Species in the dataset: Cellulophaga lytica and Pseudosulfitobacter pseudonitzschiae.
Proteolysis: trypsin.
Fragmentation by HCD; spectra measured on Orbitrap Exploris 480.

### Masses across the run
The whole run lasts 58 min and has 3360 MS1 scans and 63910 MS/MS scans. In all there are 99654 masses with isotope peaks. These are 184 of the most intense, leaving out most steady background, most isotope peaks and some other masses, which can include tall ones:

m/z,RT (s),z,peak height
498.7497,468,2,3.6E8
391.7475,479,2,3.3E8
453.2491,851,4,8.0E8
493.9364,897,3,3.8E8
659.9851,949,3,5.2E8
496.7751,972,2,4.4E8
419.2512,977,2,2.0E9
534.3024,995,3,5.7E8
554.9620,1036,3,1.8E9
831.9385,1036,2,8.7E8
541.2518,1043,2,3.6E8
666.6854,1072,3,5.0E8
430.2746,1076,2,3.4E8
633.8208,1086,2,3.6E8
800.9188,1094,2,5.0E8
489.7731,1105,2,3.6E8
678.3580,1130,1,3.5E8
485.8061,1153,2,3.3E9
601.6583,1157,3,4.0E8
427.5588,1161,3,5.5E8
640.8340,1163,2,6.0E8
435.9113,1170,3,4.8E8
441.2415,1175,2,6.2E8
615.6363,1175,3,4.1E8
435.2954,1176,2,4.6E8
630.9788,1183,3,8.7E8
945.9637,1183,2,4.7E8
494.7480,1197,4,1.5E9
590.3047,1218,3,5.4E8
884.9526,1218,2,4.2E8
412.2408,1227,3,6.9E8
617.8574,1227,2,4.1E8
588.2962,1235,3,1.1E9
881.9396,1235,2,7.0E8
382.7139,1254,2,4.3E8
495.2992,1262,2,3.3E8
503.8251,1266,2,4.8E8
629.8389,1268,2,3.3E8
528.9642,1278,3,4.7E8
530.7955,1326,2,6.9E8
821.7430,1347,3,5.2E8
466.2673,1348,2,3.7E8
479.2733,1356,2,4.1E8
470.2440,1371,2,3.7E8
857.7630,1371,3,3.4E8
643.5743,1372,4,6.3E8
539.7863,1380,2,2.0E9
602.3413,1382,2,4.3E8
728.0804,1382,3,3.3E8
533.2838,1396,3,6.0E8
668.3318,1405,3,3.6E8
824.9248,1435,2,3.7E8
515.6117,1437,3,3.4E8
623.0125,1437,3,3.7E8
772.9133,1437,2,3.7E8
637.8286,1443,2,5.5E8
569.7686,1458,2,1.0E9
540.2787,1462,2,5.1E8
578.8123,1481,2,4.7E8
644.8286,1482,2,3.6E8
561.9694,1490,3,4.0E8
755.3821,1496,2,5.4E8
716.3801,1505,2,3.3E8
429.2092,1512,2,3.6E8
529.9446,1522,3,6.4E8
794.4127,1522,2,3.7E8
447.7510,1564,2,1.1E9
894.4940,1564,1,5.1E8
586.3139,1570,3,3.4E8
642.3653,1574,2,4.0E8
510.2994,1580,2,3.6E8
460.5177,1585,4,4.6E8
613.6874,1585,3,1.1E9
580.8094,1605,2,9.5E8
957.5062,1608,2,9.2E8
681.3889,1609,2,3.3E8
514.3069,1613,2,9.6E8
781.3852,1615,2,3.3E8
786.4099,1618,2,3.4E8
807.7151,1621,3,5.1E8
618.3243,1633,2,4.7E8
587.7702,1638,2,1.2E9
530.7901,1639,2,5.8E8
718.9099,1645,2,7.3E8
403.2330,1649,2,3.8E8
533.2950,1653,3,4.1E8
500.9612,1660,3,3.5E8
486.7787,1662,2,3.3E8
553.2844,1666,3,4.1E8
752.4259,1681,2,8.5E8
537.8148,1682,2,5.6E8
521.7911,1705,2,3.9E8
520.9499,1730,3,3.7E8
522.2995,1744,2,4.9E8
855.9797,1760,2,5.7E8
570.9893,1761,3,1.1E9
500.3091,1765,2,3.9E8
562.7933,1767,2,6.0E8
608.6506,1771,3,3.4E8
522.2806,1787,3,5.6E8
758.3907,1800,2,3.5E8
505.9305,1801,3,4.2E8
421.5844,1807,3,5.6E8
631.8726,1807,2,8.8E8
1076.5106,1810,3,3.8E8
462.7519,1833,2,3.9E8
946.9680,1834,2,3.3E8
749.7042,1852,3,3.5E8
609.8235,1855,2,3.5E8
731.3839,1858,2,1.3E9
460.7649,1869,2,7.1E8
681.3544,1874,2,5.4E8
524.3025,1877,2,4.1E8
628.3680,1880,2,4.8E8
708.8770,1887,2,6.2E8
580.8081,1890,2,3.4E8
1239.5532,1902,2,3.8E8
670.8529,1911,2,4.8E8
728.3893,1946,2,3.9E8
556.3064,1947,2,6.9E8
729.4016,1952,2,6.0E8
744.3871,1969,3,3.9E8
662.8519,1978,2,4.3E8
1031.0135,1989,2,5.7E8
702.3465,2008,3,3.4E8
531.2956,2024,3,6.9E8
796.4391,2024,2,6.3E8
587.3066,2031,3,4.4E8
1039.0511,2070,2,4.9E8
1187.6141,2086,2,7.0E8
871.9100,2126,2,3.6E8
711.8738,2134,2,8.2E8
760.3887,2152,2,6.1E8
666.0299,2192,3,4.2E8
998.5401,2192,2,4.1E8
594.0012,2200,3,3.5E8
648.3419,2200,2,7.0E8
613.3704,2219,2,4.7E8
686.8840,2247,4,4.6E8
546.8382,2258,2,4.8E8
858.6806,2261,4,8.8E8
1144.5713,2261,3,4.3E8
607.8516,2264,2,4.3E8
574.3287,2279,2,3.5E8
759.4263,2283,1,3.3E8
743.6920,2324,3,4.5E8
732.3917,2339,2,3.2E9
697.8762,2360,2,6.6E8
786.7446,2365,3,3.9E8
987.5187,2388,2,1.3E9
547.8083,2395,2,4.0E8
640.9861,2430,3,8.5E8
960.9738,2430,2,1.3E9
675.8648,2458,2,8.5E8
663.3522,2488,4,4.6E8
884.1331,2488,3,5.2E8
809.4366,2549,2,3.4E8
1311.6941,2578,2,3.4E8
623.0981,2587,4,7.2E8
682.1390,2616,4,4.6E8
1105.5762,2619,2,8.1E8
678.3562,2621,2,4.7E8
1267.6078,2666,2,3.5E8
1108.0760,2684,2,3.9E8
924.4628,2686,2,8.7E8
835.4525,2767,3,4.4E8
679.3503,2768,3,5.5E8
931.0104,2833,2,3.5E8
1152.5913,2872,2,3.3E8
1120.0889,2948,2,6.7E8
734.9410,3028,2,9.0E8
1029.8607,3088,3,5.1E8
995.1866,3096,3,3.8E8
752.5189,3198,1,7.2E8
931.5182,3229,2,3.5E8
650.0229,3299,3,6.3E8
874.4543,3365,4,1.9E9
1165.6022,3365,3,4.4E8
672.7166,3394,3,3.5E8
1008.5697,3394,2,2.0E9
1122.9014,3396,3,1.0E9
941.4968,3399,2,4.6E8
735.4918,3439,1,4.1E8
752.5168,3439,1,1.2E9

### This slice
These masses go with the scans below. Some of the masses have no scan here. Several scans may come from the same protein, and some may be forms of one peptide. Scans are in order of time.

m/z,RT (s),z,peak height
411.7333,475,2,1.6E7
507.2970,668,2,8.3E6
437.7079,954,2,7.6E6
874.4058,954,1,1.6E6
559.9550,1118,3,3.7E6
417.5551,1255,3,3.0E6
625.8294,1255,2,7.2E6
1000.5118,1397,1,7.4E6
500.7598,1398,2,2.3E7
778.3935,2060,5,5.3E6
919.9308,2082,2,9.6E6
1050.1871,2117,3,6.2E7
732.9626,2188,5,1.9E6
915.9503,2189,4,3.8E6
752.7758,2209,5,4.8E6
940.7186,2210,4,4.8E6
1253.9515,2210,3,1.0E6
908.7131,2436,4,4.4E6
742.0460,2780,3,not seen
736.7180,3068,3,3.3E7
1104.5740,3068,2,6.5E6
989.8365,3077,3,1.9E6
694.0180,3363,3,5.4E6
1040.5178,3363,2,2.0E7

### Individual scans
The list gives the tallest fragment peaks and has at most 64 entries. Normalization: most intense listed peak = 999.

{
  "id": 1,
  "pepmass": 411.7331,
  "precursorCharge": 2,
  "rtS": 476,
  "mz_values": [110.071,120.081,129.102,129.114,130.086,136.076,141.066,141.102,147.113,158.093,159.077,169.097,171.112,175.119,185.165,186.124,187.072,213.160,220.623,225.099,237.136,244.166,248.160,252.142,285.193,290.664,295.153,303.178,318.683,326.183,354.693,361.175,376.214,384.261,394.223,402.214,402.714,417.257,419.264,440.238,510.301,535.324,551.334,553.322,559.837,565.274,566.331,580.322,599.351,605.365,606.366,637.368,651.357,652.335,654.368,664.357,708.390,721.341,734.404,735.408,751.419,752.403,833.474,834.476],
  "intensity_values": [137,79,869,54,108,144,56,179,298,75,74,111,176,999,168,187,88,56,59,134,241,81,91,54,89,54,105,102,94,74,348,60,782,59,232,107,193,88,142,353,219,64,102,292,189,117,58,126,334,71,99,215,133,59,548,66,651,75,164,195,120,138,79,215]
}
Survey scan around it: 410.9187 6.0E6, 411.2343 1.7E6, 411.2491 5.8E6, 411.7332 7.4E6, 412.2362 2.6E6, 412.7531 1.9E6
What it could be:
* APTLHQR [high]
Marked peaks:
110.07	Imm-H
129.11	Imm-R
141.10	a2
158.09	y1-NH3
169.10	b2
175.12	y1
303.18	y2
318.68	y5-H2O++
376.21	y6++
440.24	y3
553.32	y4
654.37	y5
751.42	y6

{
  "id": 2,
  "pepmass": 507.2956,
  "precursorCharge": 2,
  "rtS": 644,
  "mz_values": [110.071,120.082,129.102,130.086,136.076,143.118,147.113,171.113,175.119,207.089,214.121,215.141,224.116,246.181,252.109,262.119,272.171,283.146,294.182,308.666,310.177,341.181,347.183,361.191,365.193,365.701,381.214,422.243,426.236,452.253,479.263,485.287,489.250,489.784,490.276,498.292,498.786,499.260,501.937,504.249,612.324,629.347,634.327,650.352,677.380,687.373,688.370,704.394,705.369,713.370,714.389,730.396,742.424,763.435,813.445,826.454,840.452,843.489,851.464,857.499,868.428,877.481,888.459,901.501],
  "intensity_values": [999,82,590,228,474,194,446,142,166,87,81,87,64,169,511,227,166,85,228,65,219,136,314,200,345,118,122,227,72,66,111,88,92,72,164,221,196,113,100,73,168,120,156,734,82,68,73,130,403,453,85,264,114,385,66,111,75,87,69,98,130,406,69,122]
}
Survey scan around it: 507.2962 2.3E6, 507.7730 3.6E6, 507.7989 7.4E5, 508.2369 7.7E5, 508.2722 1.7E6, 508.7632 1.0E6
What it could be:
* GLITNSRPR [high]
Marked peaks:
143.12	a2
171.11	b2
175.12	y1
272.17	y2
365.70	y6++
422.24	y7++
498.29	precursor-H2O++
498.79	precursor-NH3++
612.32	y5-NH3
629.35	y5
713.37	y6-NH3
730.40	y6
742.42	b7
826.45	y7-NH3
843.49	y7
Looks chimeric with: HNIPTAAYK, 2+, precursor 507.77. Ions: y1 147.11, b2 252.11, y2 310.18, b3 365.19, y3 381.21, y4 452.25, b6 634.33, y6 650.35, b7 705.37, y7 763.44, b8 868.43, y8 877.48

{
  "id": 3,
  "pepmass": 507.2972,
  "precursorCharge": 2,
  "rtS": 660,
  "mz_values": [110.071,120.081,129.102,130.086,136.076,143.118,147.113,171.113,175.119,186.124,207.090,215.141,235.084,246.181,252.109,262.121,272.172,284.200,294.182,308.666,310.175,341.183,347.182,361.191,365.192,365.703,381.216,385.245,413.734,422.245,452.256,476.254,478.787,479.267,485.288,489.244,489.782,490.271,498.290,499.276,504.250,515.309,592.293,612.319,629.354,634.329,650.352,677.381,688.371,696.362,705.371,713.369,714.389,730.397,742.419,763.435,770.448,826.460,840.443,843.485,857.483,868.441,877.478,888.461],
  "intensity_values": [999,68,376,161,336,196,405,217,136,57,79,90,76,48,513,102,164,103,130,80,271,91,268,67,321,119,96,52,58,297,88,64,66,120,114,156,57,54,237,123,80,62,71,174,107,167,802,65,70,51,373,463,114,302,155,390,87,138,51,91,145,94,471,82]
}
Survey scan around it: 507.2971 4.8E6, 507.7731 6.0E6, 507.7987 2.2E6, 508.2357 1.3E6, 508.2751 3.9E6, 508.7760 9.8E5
The same precursor as scan 2 and at about the same time. Recurring here: that scan's b7, y1, y2, y5, y6, y6++, y7 and y7++.
What it could be:
* GLITNSRPR [high]
Marked peaks:
143.12	a2
171.11	b2
175.12	y1
272.17	y2
284.20	b3
365.70	y6++
385.25	b4
413.73	y7-NH3++
422.25	y7++
478.79	y8++
498.29	precursor-H2O++
515.31	y4
612.32	y5-NH3
629.35	y5
713.37	y6-NH3
730.40	y6
742.42	b7
826.46	y7-NH3
843.49	y7
Looks chimeric with: HNIPTAAYK, 2+, precursor 507.77. Ions: y1 147.11, b2 252.11, y2 310.18, b3 365.19, y3 381.22, b6 634.33, y6 650.35, b7 705.37, y7 763.44, y8 877.48

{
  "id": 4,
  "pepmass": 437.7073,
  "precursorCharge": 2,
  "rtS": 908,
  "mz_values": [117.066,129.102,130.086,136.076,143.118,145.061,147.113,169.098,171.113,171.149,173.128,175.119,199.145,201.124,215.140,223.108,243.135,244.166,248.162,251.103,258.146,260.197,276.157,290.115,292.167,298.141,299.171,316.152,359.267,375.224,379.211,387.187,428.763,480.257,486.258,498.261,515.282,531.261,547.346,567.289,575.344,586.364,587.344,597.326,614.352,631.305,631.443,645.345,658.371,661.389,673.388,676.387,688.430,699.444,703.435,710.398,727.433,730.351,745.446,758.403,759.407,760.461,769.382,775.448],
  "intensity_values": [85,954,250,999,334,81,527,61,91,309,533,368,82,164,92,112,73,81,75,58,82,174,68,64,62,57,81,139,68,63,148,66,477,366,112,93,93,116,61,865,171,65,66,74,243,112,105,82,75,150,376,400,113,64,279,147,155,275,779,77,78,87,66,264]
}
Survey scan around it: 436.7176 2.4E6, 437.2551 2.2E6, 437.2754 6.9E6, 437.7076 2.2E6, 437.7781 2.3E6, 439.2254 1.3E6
What it could be:
* GSYSTGFR [high]
Marked peaks:
117.07	a2
136.08	Imm-Y
145.06	b2
175.12	y1
290.12	b3-H2O
379.21	y3
480.26	y4
567.29	y5
730.35	y6
Looks chimeric with: KGISEVLK, 2+, precursor 437.28. Ions: y1 147.11, y2 260.20, y3 359.27, b5 515.28, y5 575.34, b6 614.35, b7 727.43, y7 745.45

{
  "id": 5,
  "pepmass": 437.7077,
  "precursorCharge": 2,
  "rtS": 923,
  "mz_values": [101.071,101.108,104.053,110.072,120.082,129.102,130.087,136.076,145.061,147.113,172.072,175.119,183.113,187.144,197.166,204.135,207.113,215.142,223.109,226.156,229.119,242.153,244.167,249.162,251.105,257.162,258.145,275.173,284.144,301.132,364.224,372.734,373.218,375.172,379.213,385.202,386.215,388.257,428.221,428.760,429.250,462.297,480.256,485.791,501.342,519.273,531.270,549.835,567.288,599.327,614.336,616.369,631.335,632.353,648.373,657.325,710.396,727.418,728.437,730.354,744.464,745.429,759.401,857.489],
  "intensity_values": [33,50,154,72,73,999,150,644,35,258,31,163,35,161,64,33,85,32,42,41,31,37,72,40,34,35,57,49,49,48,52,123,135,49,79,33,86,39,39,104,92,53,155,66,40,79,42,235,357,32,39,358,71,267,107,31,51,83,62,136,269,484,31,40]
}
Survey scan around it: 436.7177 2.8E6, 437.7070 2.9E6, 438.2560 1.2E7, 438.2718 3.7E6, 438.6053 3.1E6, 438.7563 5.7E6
Same precursor as scan 4 and at about the same time. The peaks in common include that scan's b2, y1, y3, y4, y5 and y6.
What it could be:
* GSYSTGFR [high]
Marked peaks:
120.08	Imm-F
136.08	Imm-Y
145.06	b2
175.12	y1
284.14	y5++
379.21	y3
480.26	y4
567.29	y5
730.35	y6
Looks chimeric with: MKDLLQK, 2+, precursor 438.26. Ions: y1 147.11, y2 275.17, b3 375.17, y3 388.26, y4 501.34, y5 616.37, y6 744.46

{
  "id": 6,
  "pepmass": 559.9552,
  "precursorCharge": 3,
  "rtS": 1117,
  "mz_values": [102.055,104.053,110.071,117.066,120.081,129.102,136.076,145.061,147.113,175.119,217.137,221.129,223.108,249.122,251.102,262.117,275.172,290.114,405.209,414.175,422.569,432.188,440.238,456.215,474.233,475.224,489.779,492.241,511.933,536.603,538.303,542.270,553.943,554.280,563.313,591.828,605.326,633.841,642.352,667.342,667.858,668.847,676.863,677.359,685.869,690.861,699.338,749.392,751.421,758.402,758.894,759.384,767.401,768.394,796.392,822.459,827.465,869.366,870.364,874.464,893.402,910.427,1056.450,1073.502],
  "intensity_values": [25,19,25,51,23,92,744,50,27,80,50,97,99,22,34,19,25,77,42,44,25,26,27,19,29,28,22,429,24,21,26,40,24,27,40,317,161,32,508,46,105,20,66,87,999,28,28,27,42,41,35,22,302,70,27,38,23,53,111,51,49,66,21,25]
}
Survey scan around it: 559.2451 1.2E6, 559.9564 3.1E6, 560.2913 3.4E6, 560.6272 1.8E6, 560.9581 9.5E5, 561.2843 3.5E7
Compared with scan 5, the neutral mass is about 803.44 Da heavier. The peaks in common include that scan's b2 and y1. Shifted by that mass, divided by the ion's charge: scan 5's y5++ to 685.87 (y12++ here).
What it could be:
* GSYSTGFRAPTLHQR [high]
Marked peaks:
110.07	Imm-H
117.07	a2
120.08	Imm-F
136.08	Imm-Y
145.06	b2
175.12	y1
223.11	int. SY-CO
251.10	int. SY
290.11	b3-H2O
440.24	y3
489.78	y8++
511.93	y13+++
554.28	precursor-NH3+++
563.31	y9++
591.83	y10++
633.84	y11-NH3++
642.35	y11++
676.86	y12-H2O++
677.36	y12-NH3++
685.87	y12++
751.42	y6
758.89	y13-NH3++
767.40	y13++
822.46	y7

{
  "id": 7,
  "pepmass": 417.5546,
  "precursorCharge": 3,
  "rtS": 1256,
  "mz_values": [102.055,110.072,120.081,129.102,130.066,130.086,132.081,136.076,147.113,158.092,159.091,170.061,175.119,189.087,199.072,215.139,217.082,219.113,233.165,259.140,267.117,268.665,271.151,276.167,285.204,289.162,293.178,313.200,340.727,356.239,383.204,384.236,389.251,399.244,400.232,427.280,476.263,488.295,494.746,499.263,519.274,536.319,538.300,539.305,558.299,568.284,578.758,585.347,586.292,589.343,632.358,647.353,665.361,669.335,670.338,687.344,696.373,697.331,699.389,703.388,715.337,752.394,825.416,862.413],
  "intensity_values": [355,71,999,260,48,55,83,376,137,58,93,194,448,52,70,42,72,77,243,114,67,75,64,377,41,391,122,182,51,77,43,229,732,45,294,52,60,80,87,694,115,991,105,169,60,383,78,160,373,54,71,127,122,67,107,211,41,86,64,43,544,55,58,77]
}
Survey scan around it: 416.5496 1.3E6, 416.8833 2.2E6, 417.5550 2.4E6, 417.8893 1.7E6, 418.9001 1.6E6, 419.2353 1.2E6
What it could be:
* RGVADSEFLTR [high]
Marked peaks:
102.06	Imm-E
120.08	Imm-F
158.09	y1-NH3
175.12	y1
189.09	int. SE-CO
199.07	int. SE-H2O
215.14	int. LT
217.08	int. SE
259.14	y2-NH3
268.67	y4++
276.17	y2
285.20	a3
313.20	b3
356.24	a4
384.24	b4
389.25	y3
499.26	b5
536.32	y4
558.30	a6
568.28	b6-H2O
586.29	b6
647.35	y5-H2O
665.36	y5
687.34	a7
697.33	b7-H2O
715.34	b7
752.39	y6
862.41	b8

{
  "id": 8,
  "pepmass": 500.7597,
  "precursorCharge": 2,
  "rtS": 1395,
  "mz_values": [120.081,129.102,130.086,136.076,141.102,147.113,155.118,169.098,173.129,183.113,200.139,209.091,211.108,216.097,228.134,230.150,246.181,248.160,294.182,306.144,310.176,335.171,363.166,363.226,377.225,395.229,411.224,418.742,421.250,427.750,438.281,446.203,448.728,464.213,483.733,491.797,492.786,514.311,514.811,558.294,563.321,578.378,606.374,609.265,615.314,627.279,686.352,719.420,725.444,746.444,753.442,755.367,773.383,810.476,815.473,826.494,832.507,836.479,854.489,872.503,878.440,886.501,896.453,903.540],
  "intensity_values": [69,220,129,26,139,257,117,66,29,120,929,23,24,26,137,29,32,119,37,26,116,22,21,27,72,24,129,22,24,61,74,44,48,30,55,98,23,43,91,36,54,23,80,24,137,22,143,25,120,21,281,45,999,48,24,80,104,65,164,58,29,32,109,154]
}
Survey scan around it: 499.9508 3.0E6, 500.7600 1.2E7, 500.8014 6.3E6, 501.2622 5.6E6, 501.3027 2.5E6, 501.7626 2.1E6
What it could be:
* NISAGFTYK [high]
Marked peaks:
120.08	Imm-F
129.10	y1-H2O
130.09	y1-NH3
136.08	Imm-Y
147.11	y1
200.14	a2
211.11	b2-NH3
216.10	int. SAG
228.13	b2
306.14	int. GFT
310.18	y2
363.17	int. SAGF
411.22	y3
558.29	y4
615.31	y5
686.35	y6
755.37	y7-H2O
773.38	y7

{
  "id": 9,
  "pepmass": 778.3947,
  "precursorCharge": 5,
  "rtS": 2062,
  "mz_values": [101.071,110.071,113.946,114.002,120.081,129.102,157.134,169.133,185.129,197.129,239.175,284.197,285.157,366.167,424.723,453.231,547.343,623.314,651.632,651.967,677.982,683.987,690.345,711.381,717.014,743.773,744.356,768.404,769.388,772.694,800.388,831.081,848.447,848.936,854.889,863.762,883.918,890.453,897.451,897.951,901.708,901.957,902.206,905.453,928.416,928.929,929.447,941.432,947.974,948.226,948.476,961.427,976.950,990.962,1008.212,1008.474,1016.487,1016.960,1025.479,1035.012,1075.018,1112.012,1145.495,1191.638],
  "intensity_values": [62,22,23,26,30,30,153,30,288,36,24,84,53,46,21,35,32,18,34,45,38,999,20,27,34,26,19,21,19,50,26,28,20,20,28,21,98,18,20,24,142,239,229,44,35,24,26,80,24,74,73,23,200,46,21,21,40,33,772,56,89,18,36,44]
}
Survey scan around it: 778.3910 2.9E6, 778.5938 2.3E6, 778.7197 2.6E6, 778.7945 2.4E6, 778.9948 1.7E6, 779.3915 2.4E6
What it could be:
* VGQPDLEKGDLFVNLGHPLGENAELYSFHGYSTRK [low]
Marked peaks:
101.07	Imm-Q
110.07	Imm-H
120.08	Imm-F
129.10	a2
285.16	b3
424.72	y7++
623.31	y10++
690.35	y18+++
711.38	y6
848.45	y7
863.76	y23+++
901.96	b17-NH3++
1035.01	y18++

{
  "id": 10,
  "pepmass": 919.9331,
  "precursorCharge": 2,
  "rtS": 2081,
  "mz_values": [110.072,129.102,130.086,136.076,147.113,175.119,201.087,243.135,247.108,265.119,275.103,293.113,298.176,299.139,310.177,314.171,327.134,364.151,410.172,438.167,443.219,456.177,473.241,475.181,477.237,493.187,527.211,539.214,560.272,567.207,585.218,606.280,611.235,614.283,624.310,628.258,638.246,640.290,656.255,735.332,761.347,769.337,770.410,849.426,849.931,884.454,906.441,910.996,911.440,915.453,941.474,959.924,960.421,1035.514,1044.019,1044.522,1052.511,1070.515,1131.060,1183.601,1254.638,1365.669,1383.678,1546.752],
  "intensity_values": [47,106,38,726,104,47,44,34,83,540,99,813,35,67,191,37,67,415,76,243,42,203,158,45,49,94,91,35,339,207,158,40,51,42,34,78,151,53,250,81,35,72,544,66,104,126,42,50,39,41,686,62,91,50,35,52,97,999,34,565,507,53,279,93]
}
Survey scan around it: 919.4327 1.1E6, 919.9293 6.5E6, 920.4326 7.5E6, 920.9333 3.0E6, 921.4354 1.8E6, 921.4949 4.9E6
What it could be:
* EYYEAIEGNPLSYYK [high]
Marked peaks:
129.10	y1-H2O
130.09	y1-NH3
136.08	Imm-Y
147.11	y1
201.09	int. EA
243.14	int. IE
265.12	a2
275.10	b2-H2O
293.11	b2
298.18	int. PLS
299.14	int. YY-CO
310.18	y2
314.17	int. EAI
327.13	int. YY
364.15	int. YEA
438.17	b3-H2O
456.18	b3
473.24	y3
477.24	int. YEAI
527.21	int. YYEA
560.27	y4
567.21	b4-H2O
585.22	b4
628.26	a5
638.25	b5-H2O
656.26	b5
769.34	b6
770.41	y6
884.45	y7
941.47	y8
1052.51	y9-H2O
1070.52	y9
1183.60	y10
1254.64	y11
1365.67	y12-H2O
1383.68	y12
1546.75	y13

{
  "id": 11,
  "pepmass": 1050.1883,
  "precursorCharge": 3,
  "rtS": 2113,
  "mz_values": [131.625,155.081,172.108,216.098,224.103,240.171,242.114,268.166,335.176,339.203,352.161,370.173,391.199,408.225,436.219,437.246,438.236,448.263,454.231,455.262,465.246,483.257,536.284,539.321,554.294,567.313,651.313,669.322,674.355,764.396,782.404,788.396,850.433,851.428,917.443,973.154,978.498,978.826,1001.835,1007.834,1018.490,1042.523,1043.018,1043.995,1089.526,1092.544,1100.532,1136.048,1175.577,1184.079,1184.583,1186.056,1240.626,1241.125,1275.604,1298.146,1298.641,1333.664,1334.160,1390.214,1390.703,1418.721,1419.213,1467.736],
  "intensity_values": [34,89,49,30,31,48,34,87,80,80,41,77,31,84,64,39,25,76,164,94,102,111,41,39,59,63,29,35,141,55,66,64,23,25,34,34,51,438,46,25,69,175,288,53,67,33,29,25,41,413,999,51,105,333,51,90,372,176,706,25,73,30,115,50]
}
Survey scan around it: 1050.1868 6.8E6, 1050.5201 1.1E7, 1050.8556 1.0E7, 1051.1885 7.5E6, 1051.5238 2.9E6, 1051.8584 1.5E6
What it could be:
* AGSPGIADLPADARPNEIQWATENPELGMK [high]
Marked peaks:
216.10	b3
224.10	int. GSP-H2O
242.11	int. GSP
268.17	int. PGI
335.18	y3
339.20	int. PGIA
352.16	b5-H2O
370.17	b5
448.26	y4
454.23	int. PNEI
455.26	a6
465.25	b6-H2O
483.26	b6
536.28	b7-H2O
554.29	b7
567.31	int. PGIADL
651.31	b8-H2O
669.32	b8
674.36	y6
764.40	b9-H2O
782.40	b9
788.40	y7
917.44	y8
1018.49	y9
1042.52	y18++
1043.02	y18++ iso1
1089.53	y10
1175.58	y21-NH3++
1184.08	y21++
1184.58	y21++ iso1
1240.63	y22++
1275.60	y11
1298.15	y23++
1333.66	y24++
1418.72	y26++

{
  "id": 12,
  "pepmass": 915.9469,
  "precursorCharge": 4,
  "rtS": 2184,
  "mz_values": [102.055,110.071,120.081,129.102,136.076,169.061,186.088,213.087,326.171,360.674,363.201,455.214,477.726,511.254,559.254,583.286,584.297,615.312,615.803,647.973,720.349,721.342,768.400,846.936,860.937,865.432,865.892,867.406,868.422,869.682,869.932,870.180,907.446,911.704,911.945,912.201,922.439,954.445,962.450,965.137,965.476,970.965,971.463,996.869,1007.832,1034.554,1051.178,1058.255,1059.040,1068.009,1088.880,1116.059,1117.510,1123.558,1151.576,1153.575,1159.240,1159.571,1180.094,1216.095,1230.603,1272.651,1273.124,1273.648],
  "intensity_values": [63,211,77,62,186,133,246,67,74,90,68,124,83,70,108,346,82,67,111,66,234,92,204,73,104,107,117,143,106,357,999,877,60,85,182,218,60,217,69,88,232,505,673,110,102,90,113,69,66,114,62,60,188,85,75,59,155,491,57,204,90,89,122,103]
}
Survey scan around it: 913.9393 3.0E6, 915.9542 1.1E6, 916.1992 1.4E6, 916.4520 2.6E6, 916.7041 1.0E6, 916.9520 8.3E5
What it could be:
* GQPDLEKGDLFVNLGHPLGENAELYSFHGYSTR [high]
Marked peaks:
102.06	Imm-E
110.07	Imm-H
120.08	Imm-F
136.08	Imm-Y
169.06	b2-NH3
186.09	b2
213.09	int. PD
326.17	int. PDL
360.67	y6++
363.20	y3
455.21	int. PDLE
477.73	y8++
511.25	b5
559.25	y9++
583.29	y5
615.80	y10++
720.35	y6
768.40	b7
860.94	b16++
865.89	y15++
867.41	y7
869.68	y31++++
869.93	y31++++ iso1
870.18	y31++++ iso2
911.70	precursor-NH3++++
922.44	y16++
954.45	y8
962.45	y17-NH3++
965.14	y26+++
965.48	y26+++ iso1
970.97	y17++
971.46	y17++ iso1
1007.83	y27+++
1059.04	b20++
1068.01	y19++
1116.06	b21++
1117.51	y9
1151.58	b22++
1159.24	y31+++
1159.57	y31+++ iso1
1216.10	b23++
1230.60	y10
1272.65	b24++

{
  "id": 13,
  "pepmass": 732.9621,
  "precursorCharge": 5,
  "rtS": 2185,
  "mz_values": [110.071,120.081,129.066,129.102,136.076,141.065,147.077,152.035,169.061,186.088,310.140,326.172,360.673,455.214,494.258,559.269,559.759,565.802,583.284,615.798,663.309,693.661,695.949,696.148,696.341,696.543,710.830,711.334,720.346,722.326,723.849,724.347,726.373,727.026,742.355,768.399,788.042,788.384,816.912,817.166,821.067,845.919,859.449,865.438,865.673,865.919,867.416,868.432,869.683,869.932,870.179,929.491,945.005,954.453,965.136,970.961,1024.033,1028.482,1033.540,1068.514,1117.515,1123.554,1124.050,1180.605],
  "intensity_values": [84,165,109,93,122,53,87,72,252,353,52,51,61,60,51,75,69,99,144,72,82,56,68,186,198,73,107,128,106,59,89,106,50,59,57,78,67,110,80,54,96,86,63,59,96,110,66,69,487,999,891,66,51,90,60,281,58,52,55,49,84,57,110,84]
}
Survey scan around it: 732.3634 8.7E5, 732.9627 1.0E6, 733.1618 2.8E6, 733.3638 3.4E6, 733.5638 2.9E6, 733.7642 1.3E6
The same neutral mass as scan 12, at another charge and at about the same time. Shared peaks include scan 12's y6, y6++, y7, y8, y9, y10++, y17++ and y26+++.
What it could be:
* GQPDLEKGDLFVNLGHPLGENAELYSFHGYSTR [fairly high]
Marked peaks:
110.07	Imm-H
120.08	Imm-F
136.08	Imm-Y
169.06	b2-NH3
186.09	b2
326.17	int. PDL
360.67	y6++
455.21	int. PDLE
583.28	y5
615.80	y10++
695.95	y31^5
696.15	y31^5 iso1
720.35	y6
768.40	b7
788.04	y21+++
821.07	y22+++
867.42	y7
954.45	y8
965.14	y26+++
970.96	y17++
1117.52	y9

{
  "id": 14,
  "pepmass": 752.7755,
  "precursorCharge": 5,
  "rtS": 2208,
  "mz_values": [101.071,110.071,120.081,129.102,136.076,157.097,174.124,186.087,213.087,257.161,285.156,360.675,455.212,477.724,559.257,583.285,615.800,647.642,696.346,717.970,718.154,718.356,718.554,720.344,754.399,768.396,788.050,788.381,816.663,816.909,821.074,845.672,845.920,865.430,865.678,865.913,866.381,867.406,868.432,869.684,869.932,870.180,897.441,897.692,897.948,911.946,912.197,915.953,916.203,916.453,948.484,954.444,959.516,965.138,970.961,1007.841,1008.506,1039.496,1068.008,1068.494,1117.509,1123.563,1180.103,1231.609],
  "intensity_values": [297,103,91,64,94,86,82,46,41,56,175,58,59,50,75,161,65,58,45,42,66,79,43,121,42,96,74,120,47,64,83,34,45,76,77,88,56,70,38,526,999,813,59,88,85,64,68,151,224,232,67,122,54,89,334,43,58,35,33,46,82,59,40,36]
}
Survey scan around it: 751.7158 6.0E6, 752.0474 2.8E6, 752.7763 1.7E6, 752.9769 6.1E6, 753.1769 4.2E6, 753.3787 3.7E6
Compared with scan 13, the neutral mass is about 99.07 Da heavier. Recurring here: that scan's y6++, y7, y8, y9, y10++, y17++, y21+++ and y22+++. Shifted by that mass: that scan's b2 to 285.16 (b3 here).
What it could be:
* VGQPDLEKGDLFVNLGHPLGENAELYSFHGYSTR [fairly high]
Marked peaks:
101.07	Imm-Q
110.07	Imm-H
120.08	Imm-F
129.10	a2
136.08	Imm-Y
157.10	b2
257.16	a3
285.16	b3
360.68	y6++
455.21	int. PDLE
477.72	y8++
559.26	y9++
583.29	y5
615.80	y10++
647.64	y17+++
720.34	y6
788.05	y21+++
788.38	y21+++ iso1
821.07	y22+++
867.41	y7
954.44	y8
970.96	y17++
1007.84	y27+++
1039.50	b10
1068.01	y19++
1117.51	y9

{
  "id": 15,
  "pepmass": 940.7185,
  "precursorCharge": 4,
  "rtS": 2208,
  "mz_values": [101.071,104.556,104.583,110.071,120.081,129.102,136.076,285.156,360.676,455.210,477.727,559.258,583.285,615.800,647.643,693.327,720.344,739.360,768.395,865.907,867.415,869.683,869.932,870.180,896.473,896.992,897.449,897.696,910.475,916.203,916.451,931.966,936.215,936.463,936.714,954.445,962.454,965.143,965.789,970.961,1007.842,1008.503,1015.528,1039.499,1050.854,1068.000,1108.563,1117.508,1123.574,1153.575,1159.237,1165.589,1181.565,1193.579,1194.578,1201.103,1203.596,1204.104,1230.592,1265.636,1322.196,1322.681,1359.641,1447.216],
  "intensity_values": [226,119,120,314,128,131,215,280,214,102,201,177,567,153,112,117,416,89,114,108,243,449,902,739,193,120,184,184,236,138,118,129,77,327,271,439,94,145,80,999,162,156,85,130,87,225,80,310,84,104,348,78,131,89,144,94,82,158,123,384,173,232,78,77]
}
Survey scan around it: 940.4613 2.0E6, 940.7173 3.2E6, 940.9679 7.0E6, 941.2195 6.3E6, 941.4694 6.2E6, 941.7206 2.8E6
The same neutral mass as scan 14, at another charge and at about the same time. Shared peaks include scan 14's y8++, y9, y9++, y10++, y17++, y17+++, y19++ and y27+++.
What it could be:
* VGQPDLEKGDLFVNLGHPLGENAELYSFHGYSTR [high]
Marked peaks:
101.07	Imm-Q
110.07	Imm-H
120.08	Imm-F
129.10	a2
136.08	Imm-Y
285.16	b3
360.68	y6++
477.73	y8++
559.26	y9++
583.29	y5
615.80	y10++
647.64	y17+++
693.33	y18+++
720.34	y6
739.36	b7
865.91	y15++
867.42	y7
869.68	y31++++
869.93	y31++++ iso1
870.18	y31++++ iso2
910.48	b17++
936.22	precursor-H2O++++
936.46	precursor-NH3++++
936.71	precursor-NH3++++ iso1
954.45	y8
962.45	y17-NH3++
965.14	b27+++
970.96	y17++
1007.84	y27+++
1015.53	b19++
1039.50	b10
1050.85	y28+++
1068.00	y19++
1108.56	b21++
1117.51	y9
1159.24	y31+++
1165.59	b22++
1181.57	y21++
1201.10	b23++
1230.59	y10
1265.64	b24++
1322.20	b25++
1359.64	y11
1447.22	b27++

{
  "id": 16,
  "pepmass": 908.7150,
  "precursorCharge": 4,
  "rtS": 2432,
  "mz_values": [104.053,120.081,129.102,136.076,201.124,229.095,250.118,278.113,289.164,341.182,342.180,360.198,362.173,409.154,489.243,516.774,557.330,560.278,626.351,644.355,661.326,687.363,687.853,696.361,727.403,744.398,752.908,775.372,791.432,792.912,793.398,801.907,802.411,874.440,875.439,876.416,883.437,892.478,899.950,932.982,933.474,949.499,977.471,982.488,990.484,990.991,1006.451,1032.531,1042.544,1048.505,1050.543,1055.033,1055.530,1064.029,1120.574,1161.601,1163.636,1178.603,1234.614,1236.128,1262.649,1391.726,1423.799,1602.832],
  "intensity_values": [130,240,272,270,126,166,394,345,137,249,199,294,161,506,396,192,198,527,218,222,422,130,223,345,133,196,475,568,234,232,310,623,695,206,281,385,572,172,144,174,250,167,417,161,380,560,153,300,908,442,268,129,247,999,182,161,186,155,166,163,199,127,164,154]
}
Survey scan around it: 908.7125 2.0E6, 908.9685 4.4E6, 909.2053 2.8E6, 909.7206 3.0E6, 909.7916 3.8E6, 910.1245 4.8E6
What it could be:
* VTDKLSFTGTINNLFDVYPDKTLATTNTAEAGGR selected as M+1 [high]
Marked peaks:
120.08	Imm-F
136.08	Imm-Y
201.12	b2
229.10	int. NN
289.16	y3
341.18	int. PDK
342.18	int. INN
360.20	y4
362.17	int. FDV
489.24	y5
516.77	b10-H2O++
557.33	b5
560.28	y6
626.35	b6-H2O
644.36	b6
661.33	y7
687.36	b13-H2O++
687.85	b13-NH3++
696.36	b13++
744.40	b14-NH3++
752.91	b14++
775.37	y8
791.43	b7
792.91	y16-H2O++
793.40	y16-NH3++
801.91	y16++
802.41	y16++ iso1
874.44	y17-H2O++
875.44	b8-NH3
876.42	y9
883.44	y17++
892.48	b8
932.98	y18++
933.47	b17++
949.50	b9
977.47	y10
990.48	y19++
990.99	y19++ iso1
1032.53	b10-H2O
1048.51	y11
1050.54	b10
1055.03	b19-NH3++
1055.53	b19-NH3++ iso1
1064.03	y20++
1120.57	y21++
1161.60	y12
1163.64	b11
1234.61	y23++
1262.65	y13
1391.73	b13
1602.83	y16

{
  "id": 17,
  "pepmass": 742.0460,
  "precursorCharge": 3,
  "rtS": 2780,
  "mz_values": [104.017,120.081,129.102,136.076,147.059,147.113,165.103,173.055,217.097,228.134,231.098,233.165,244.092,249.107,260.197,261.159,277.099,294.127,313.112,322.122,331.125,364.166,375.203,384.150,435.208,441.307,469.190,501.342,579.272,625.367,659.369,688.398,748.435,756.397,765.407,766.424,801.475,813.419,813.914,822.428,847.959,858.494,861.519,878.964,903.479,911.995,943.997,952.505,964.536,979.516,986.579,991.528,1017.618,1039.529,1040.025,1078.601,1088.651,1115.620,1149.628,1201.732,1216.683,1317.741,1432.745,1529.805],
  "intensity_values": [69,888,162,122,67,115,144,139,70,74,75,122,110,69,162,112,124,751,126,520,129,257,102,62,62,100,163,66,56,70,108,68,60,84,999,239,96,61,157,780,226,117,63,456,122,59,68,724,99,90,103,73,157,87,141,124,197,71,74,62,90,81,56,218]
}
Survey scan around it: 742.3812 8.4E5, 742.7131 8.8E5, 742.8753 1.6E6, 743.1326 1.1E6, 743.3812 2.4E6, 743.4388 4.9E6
What it could be:
* DGASAQYGSDAIAGVINM[Oxidation]VLKK [high]
Marked peaks:
129.10	y1-H2O
136.08	Imm-Y
147.11	y1
173.06	b2
244.09	b3
313.11	b4-H2O
331.13	b4
384.15	b5-H2O
748.44	y6
766.42	y15++
847.96	y16++
861.52	y7
903.48	y17-NH3++
912.00	y17++
1017.62	y9
1039.53	b21++
1040.03	b21++ iso1
1088.65	y10
1201.73	y11

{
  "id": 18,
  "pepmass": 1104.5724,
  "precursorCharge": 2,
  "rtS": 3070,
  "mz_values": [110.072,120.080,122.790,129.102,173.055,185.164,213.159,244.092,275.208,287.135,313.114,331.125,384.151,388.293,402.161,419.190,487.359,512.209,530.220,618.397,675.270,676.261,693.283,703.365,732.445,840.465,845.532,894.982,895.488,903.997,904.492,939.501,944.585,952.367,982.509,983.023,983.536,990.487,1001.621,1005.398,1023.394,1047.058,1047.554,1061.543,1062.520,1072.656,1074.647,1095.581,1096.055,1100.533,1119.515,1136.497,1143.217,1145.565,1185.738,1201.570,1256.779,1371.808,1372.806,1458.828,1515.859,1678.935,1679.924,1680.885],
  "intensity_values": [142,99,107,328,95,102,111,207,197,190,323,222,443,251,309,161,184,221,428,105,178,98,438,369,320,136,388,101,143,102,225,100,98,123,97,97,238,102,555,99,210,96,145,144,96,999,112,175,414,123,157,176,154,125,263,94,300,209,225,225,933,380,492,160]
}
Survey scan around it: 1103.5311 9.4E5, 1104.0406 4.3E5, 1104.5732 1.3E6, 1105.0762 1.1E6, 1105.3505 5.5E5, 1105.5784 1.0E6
Compared with scan 17, the neutral mass is about 15.99 Da lighter. Shared peaks include that scan's b2, b3 and b4. Moved by the same mass: that scan's y6 to 732.45, y7 to 845.53, y9 to 1001.62, y10 to 1072.66, y11 to 1185.74.
What it could be:
* DGASAQYGSDAIAGVINMVLKK [high]
Marked peaks:
129.10	y1-H2O
173.06	b2
185.16	int. VI-CO
213.16	int. VI
244.09	b3
275.21	y2
287.14	int. SAQ
313.11	b4-H2O
331.13	b4
384.15	b5-H2O
388.29	y3
402.16	b5
487.36	y4
512.21	b6-H2O
530.22	b6
618.40	y5
675.27	b7-H2O
676.26	b7-NH3
693.28	b7
732.45	y6
845.53	y7
894.98	y17-H2O++
895.49	y17-NH3++
904.00	y17++
939.50	y18++
944.59	y8
952.37	b10
983.02	y19++
1001.62	y9
1005.40	b11-H2O
1023.39	b11
1047.06	y21++
1047.55	y21++ iso1
1072.66	y10
1095.58	precursor-H2O++
1096.06	precursor-NH3++
1136.50	b12
1185.74	y11
1256.78	y12
1371.81	y13
1372.81	y13 iso1
1458.83	y14
1515.86	y15
1678.94	y16

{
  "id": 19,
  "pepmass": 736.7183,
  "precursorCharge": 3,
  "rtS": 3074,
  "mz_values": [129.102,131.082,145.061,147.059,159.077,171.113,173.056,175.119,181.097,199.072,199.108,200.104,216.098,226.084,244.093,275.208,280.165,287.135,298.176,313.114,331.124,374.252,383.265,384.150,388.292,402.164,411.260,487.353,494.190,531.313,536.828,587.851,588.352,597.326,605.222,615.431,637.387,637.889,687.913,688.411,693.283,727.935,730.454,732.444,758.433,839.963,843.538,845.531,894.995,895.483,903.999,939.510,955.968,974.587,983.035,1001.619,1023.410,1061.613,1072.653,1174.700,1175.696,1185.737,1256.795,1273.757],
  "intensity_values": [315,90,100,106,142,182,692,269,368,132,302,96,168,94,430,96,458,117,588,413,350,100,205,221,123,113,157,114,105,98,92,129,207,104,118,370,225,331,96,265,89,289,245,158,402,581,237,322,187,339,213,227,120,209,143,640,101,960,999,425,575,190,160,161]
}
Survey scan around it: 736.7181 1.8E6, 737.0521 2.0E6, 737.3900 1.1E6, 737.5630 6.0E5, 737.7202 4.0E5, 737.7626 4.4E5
Same neutral mass as scan 18, at another charge and at about the same time. Shared peaks include that scan's y6, y7, y9, y10, y11, y17++, y18++ and y19++.
What it could be:
* DGASAQYGSDAIAGVINMVLKK [high]
Marked peaks:
129.10	y1-H2O
131.08	int. AS-CO
145.06	a2
159.08	int. AS
173.06	b2
200.10	int. AQ
216.10	a3
226.08	b3-H2O
244.09	b3
275.21	y2
287.14	int. SAQ
313.11	b4-H2O
331.12	b4
384.15	b5-H2O
388.29	y3
402.16	b5
536.83	y10++
693.28	b7
732.44	y6
758.43	y15++
839.96	y16++
845.53	y7
895.00	y17-H2O++
895.48	y17-NH3++
904.00	y17++
939.51	y18++
983.04	y19++
1001.62	y9
1023.41	b11
1072.65	y10
1185.74	y11

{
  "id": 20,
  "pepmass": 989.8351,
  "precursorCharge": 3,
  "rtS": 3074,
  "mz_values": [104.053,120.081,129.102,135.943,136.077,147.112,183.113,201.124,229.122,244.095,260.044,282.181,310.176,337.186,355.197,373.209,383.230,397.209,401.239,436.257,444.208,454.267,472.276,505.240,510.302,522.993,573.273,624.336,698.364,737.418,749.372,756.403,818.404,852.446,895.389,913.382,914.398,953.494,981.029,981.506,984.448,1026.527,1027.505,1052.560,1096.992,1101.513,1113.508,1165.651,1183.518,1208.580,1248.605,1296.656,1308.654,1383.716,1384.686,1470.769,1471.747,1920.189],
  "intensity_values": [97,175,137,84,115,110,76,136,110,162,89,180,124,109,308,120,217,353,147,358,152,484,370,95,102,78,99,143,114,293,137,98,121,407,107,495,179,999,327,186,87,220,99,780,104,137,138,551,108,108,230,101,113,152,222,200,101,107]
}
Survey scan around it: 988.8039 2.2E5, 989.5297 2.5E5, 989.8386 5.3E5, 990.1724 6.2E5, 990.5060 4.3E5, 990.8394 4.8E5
What it could be:
* VTVTAPETGGIDQDLSSMLVTDLNLSYK [high]
Marked peaks:
104.05	Imm-M
129.10	y1-H2O
136.08	Imm-Y
147.11	y1
183.11	b2-H2O
201.12	b2
244.10	int. DQ
282.18	b3-H2O
310.18	y2
373.21	int. TVTA
383.23	b4-H2O
397.21	y3
401.24	b4
444.21	int. QDLS
454.27	b5-H2O
472.28	b5
510.30	y4
624.34	y5
698.36	b7
737.42	y6
852.45	y7
953.49	y8
1026.53	b11
1052.56	y9
1165.65	y10
1248.61	y23++
1383.72	y12
1470.77	y13

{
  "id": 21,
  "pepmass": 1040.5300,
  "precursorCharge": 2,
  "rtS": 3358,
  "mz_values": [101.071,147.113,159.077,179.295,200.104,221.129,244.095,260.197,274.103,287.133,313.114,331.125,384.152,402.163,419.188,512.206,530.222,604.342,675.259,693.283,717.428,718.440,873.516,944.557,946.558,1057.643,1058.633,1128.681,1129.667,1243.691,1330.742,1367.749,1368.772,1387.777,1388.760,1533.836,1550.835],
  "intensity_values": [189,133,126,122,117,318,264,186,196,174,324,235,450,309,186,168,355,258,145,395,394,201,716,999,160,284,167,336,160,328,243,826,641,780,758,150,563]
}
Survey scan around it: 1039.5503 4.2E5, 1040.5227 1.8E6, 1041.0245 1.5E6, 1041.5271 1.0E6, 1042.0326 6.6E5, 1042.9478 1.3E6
Relative to scan 18, this peptide measures about 128.08 Da lighter. The peaks in common include that scan's b3, b4, b5, b6 and b7. Moved by the same mass: scan 18's y9 to 873.52 (y8 here), y10 to 944.56 (y9 here), y11 to 1057.64 (y10 here), y12 to 1128.68 (y11 here), y14 to 1330.74 (y13 here).
What it could be:
* DGASAQYGSDAIAGVINMVLK [high]
Marked peaks:
101.07	Imm-Q
147.11	y1
159.08	int. AS
200.10	int. AQ
244.10	b3
260.20	y2
274.10	int. SDA
287.13	int. SAQ
313.11	b4-H2O
331.13	b4
384.15	b5-H2O
402.16	b5
512.21	b6-H2O
530.22	b6
604.34	y5
693.28	b7
717.43	y6
873.52	y8
944.56	y9
1057.64	y10
1128.68	y11
1243.69	y12
1330.74	y13
1387.78	y14
1550.84	y15

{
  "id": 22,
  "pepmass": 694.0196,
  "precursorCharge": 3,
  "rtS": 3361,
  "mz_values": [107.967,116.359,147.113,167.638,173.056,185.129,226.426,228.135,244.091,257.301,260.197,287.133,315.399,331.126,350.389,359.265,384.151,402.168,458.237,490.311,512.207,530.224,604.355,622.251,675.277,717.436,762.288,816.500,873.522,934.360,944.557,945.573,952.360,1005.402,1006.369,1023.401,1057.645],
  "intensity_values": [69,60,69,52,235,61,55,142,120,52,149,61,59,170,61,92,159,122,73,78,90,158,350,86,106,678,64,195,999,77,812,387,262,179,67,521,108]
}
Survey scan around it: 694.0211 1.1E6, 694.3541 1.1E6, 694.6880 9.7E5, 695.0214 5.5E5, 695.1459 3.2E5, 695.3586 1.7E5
The same neutral mass as scan 21, at another charge and at about the same time. Recurring here: scan 21's b6, y1, y2, y5, y6, y8, y9 and y10.
What it could be:
* DGASAQYGSDAIAGVINMVLK [high]
Marked peaks:
147.11	y1
173.06	b2
185.13	int. AI
228.14	int. IN
244.09	b3
260.20	y2
287.13	int. SAQ
331.13	b4
359.27	y3
384.15	b5-H2O
402.17	b5
490.31	y4
512.21	b6-H2O
530.22	b6
604.36	y5
675.28	b7-H2O
717.44	y6
816.50	y7
873.52	y8
934.36	b10-H2O
944.56	y9
952.36	b10
1005.40	b11-H2O
1006.37	b11-NH3
1023.40	b11
1057.65	y10

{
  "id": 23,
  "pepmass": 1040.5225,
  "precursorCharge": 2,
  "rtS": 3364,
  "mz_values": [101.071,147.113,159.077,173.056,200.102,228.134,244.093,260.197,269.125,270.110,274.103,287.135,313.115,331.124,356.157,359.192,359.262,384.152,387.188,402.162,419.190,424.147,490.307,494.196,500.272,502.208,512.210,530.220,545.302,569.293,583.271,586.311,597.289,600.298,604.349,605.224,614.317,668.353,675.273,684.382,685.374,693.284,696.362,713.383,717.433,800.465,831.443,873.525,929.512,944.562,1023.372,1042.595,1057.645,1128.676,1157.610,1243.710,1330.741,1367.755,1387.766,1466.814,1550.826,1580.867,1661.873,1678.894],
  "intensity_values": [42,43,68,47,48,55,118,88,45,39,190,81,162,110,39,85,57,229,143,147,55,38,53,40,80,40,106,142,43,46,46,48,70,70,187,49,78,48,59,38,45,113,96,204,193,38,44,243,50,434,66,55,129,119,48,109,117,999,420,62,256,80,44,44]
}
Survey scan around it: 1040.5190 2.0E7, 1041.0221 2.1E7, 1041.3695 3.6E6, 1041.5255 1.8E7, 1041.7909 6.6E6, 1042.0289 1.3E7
The same neutral mass as scan 22, in a different charge state and at about the same time. Recurring here: that scan's y2, y3, y4, y5, y6, y8, y9 and y10.
What it could be:
* DGASAQYGSDAIAGVINMVLK [high]
Marked peaks:
101.07	Imm-Q
147.11	y1
173.06	b2
200.10	int. AQ
228.13	int. IN
244.09	b3
260.20	y2
269.13	int. SAQ-H2O
287.14	int. SAQ
313.12	b4-H2O
331.12	b4
359.26	y3
384.15	b5-H2O
402.16	b5
490.31	y4
512.21	b6-H2O
530.22	b6
604.35	y5
675.27	b7-H2O
685.37	y14-H2O++
693.28	b7
717.43	y6
873.53	y8
944.56	y9
1057.65	y10
1128.68	y11
1243.71	y12
1330.74	y13
1387.77	y14
1550.83	y15
1678.89	y16
Looks chimeric with: SADILNVPIDLEAAIEIAGR, 2+, precursor 1040.57. Ions: b2 159.08, b3 274.10, b4 387.19, b5 500.27, y5 545.30, b6 614.32, b7 713.38, y8 800.47, y9 929.51, y10 1042.60, y11 1157.61, y13 1367.76, y14 1466.81, y15 1580.87

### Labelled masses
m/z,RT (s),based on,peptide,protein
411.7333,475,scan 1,APTLHQR,Outer membrane insertion C-terminal signal (F0RAC3)
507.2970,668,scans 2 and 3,GLITNSRPR,Outer membrane insertion C-terminal signal (F0RAC3)
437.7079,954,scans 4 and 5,GSYSTGFR,Outer membrane insertion C-terminal signal (F0RAC3)
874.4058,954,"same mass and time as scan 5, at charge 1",GSYSTGFR,Outer membrane insertion C-terminal signal (F0RAC3)
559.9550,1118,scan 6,GSYSTGFRAPTLHQR,Outer membrane insertion C-terminal signal (F0RAC3)
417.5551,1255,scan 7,RGVADSEFLTR,Outer membrane insertion C-terminal signal (F0RAC3)
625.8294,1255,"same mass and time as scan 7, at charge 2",RGVADSEFLTR,Outer membrane insertion C-terminal signal (F0RAC3)
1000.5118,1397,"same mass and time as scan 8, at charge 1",NISAGFTYK,Outer membrane insertion C-terminal signal (F0RAC3)
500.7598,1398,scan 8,NISAGFTYK,Outer membrane insertion C-terminal signal (F0RAC3)
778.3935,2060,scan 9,VGQPDLEKGDLFVNLGHPLGENAELYSFHGYSTRK (uncertain),"Outer membrane insertion C-terminal signal (F0RAC3), if the peptide is right"
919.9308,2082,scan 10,EYYEAIEGNPLSYYK,Outer membrane insertion C-terminal signal (F0RAC3)
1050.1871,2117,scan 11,AGSPGIADLPADARPNEIQWATENPELGMK,Outer membrane insertion C-terminal signal (F0RAC3)
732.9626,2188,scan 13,GQPDLEKGDLFVNLGHPLGENAELYSFHGYSTR,Outer membrane insertion C-terminal signal (F0RAC3)
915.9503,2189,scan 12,GQPDLEKGDLFVNLGHPLGENAELYSFHGYSTR,Outer membrane insertion C-terminal signal (F0RAC3)
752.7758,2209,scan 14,VGQPDLEKGDLFVNLGHPLGENAELYSFHGYSTR,Outer membrane insertion C-terminal signal (F0RAC3)
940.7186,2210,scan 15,VGQPDLEKGDLFVNLGHPLGENAELYSFHGYSTR,Outer membrane insertion C-terminal signal (F0RAC3)
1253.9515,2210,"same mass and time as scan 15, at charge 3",VGQPDLEKGDLFVNLGHPLGENAELYSFHGYSTR,Outer membrane insertion C-terminal signal (F0RAC3)
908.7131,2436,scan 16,VTDKLSFTGTINNLFDVYPDKTLATTNTAEAGGR selected as M+1,Outer membrane insertion C-terminal signal (F0RAC3)
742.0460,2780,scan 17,DGASAQYGSDAIAGVINM[Oxidation]VLKK,Outer membrane insertion C-terminal signal (F0RAC3)
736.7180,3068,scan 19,DGASAQYGSDAIAGVINMVLKK,Outer membrane insertion C-terminal signal (F0RAC3)
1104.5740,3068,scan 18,DGASAQYGSDAIAGVINMVLKK,Outer membrane insertion C-terminal signal (F0RAC3)
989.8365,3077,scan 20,VTVTAPETGGIDQDLSSMLVTDLNLSYK,Outer membrane insertion C-terminal signal (F0RAC3)
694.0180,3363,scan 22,DGASAQYGSDAIAGVINMVLK,Outer membrane insertion C-terminal signal (F0RAC3)
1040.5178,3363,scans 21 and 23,DGASAQYGSDAIAGVINMVLK,Outer membrane insertion C-terminal signal (F0RAC3)

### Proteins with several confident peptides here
- Scans 1, 2, 3, 4, 5, 6, 7, 8, 10, 11, 12, 13, 14, 15, 16, 17, 18, 19, 20, 21, 22 and 23: 14 peptides of Outer membrane insertion C-terminal signal (Celly_1643, F0RAC3). These scans cover residues 224-245, 298-361, 376-386, 489-503, 575-589, 633-641, 757-765 and 791-852 of its 877 residues. Scan 9 may belong here too.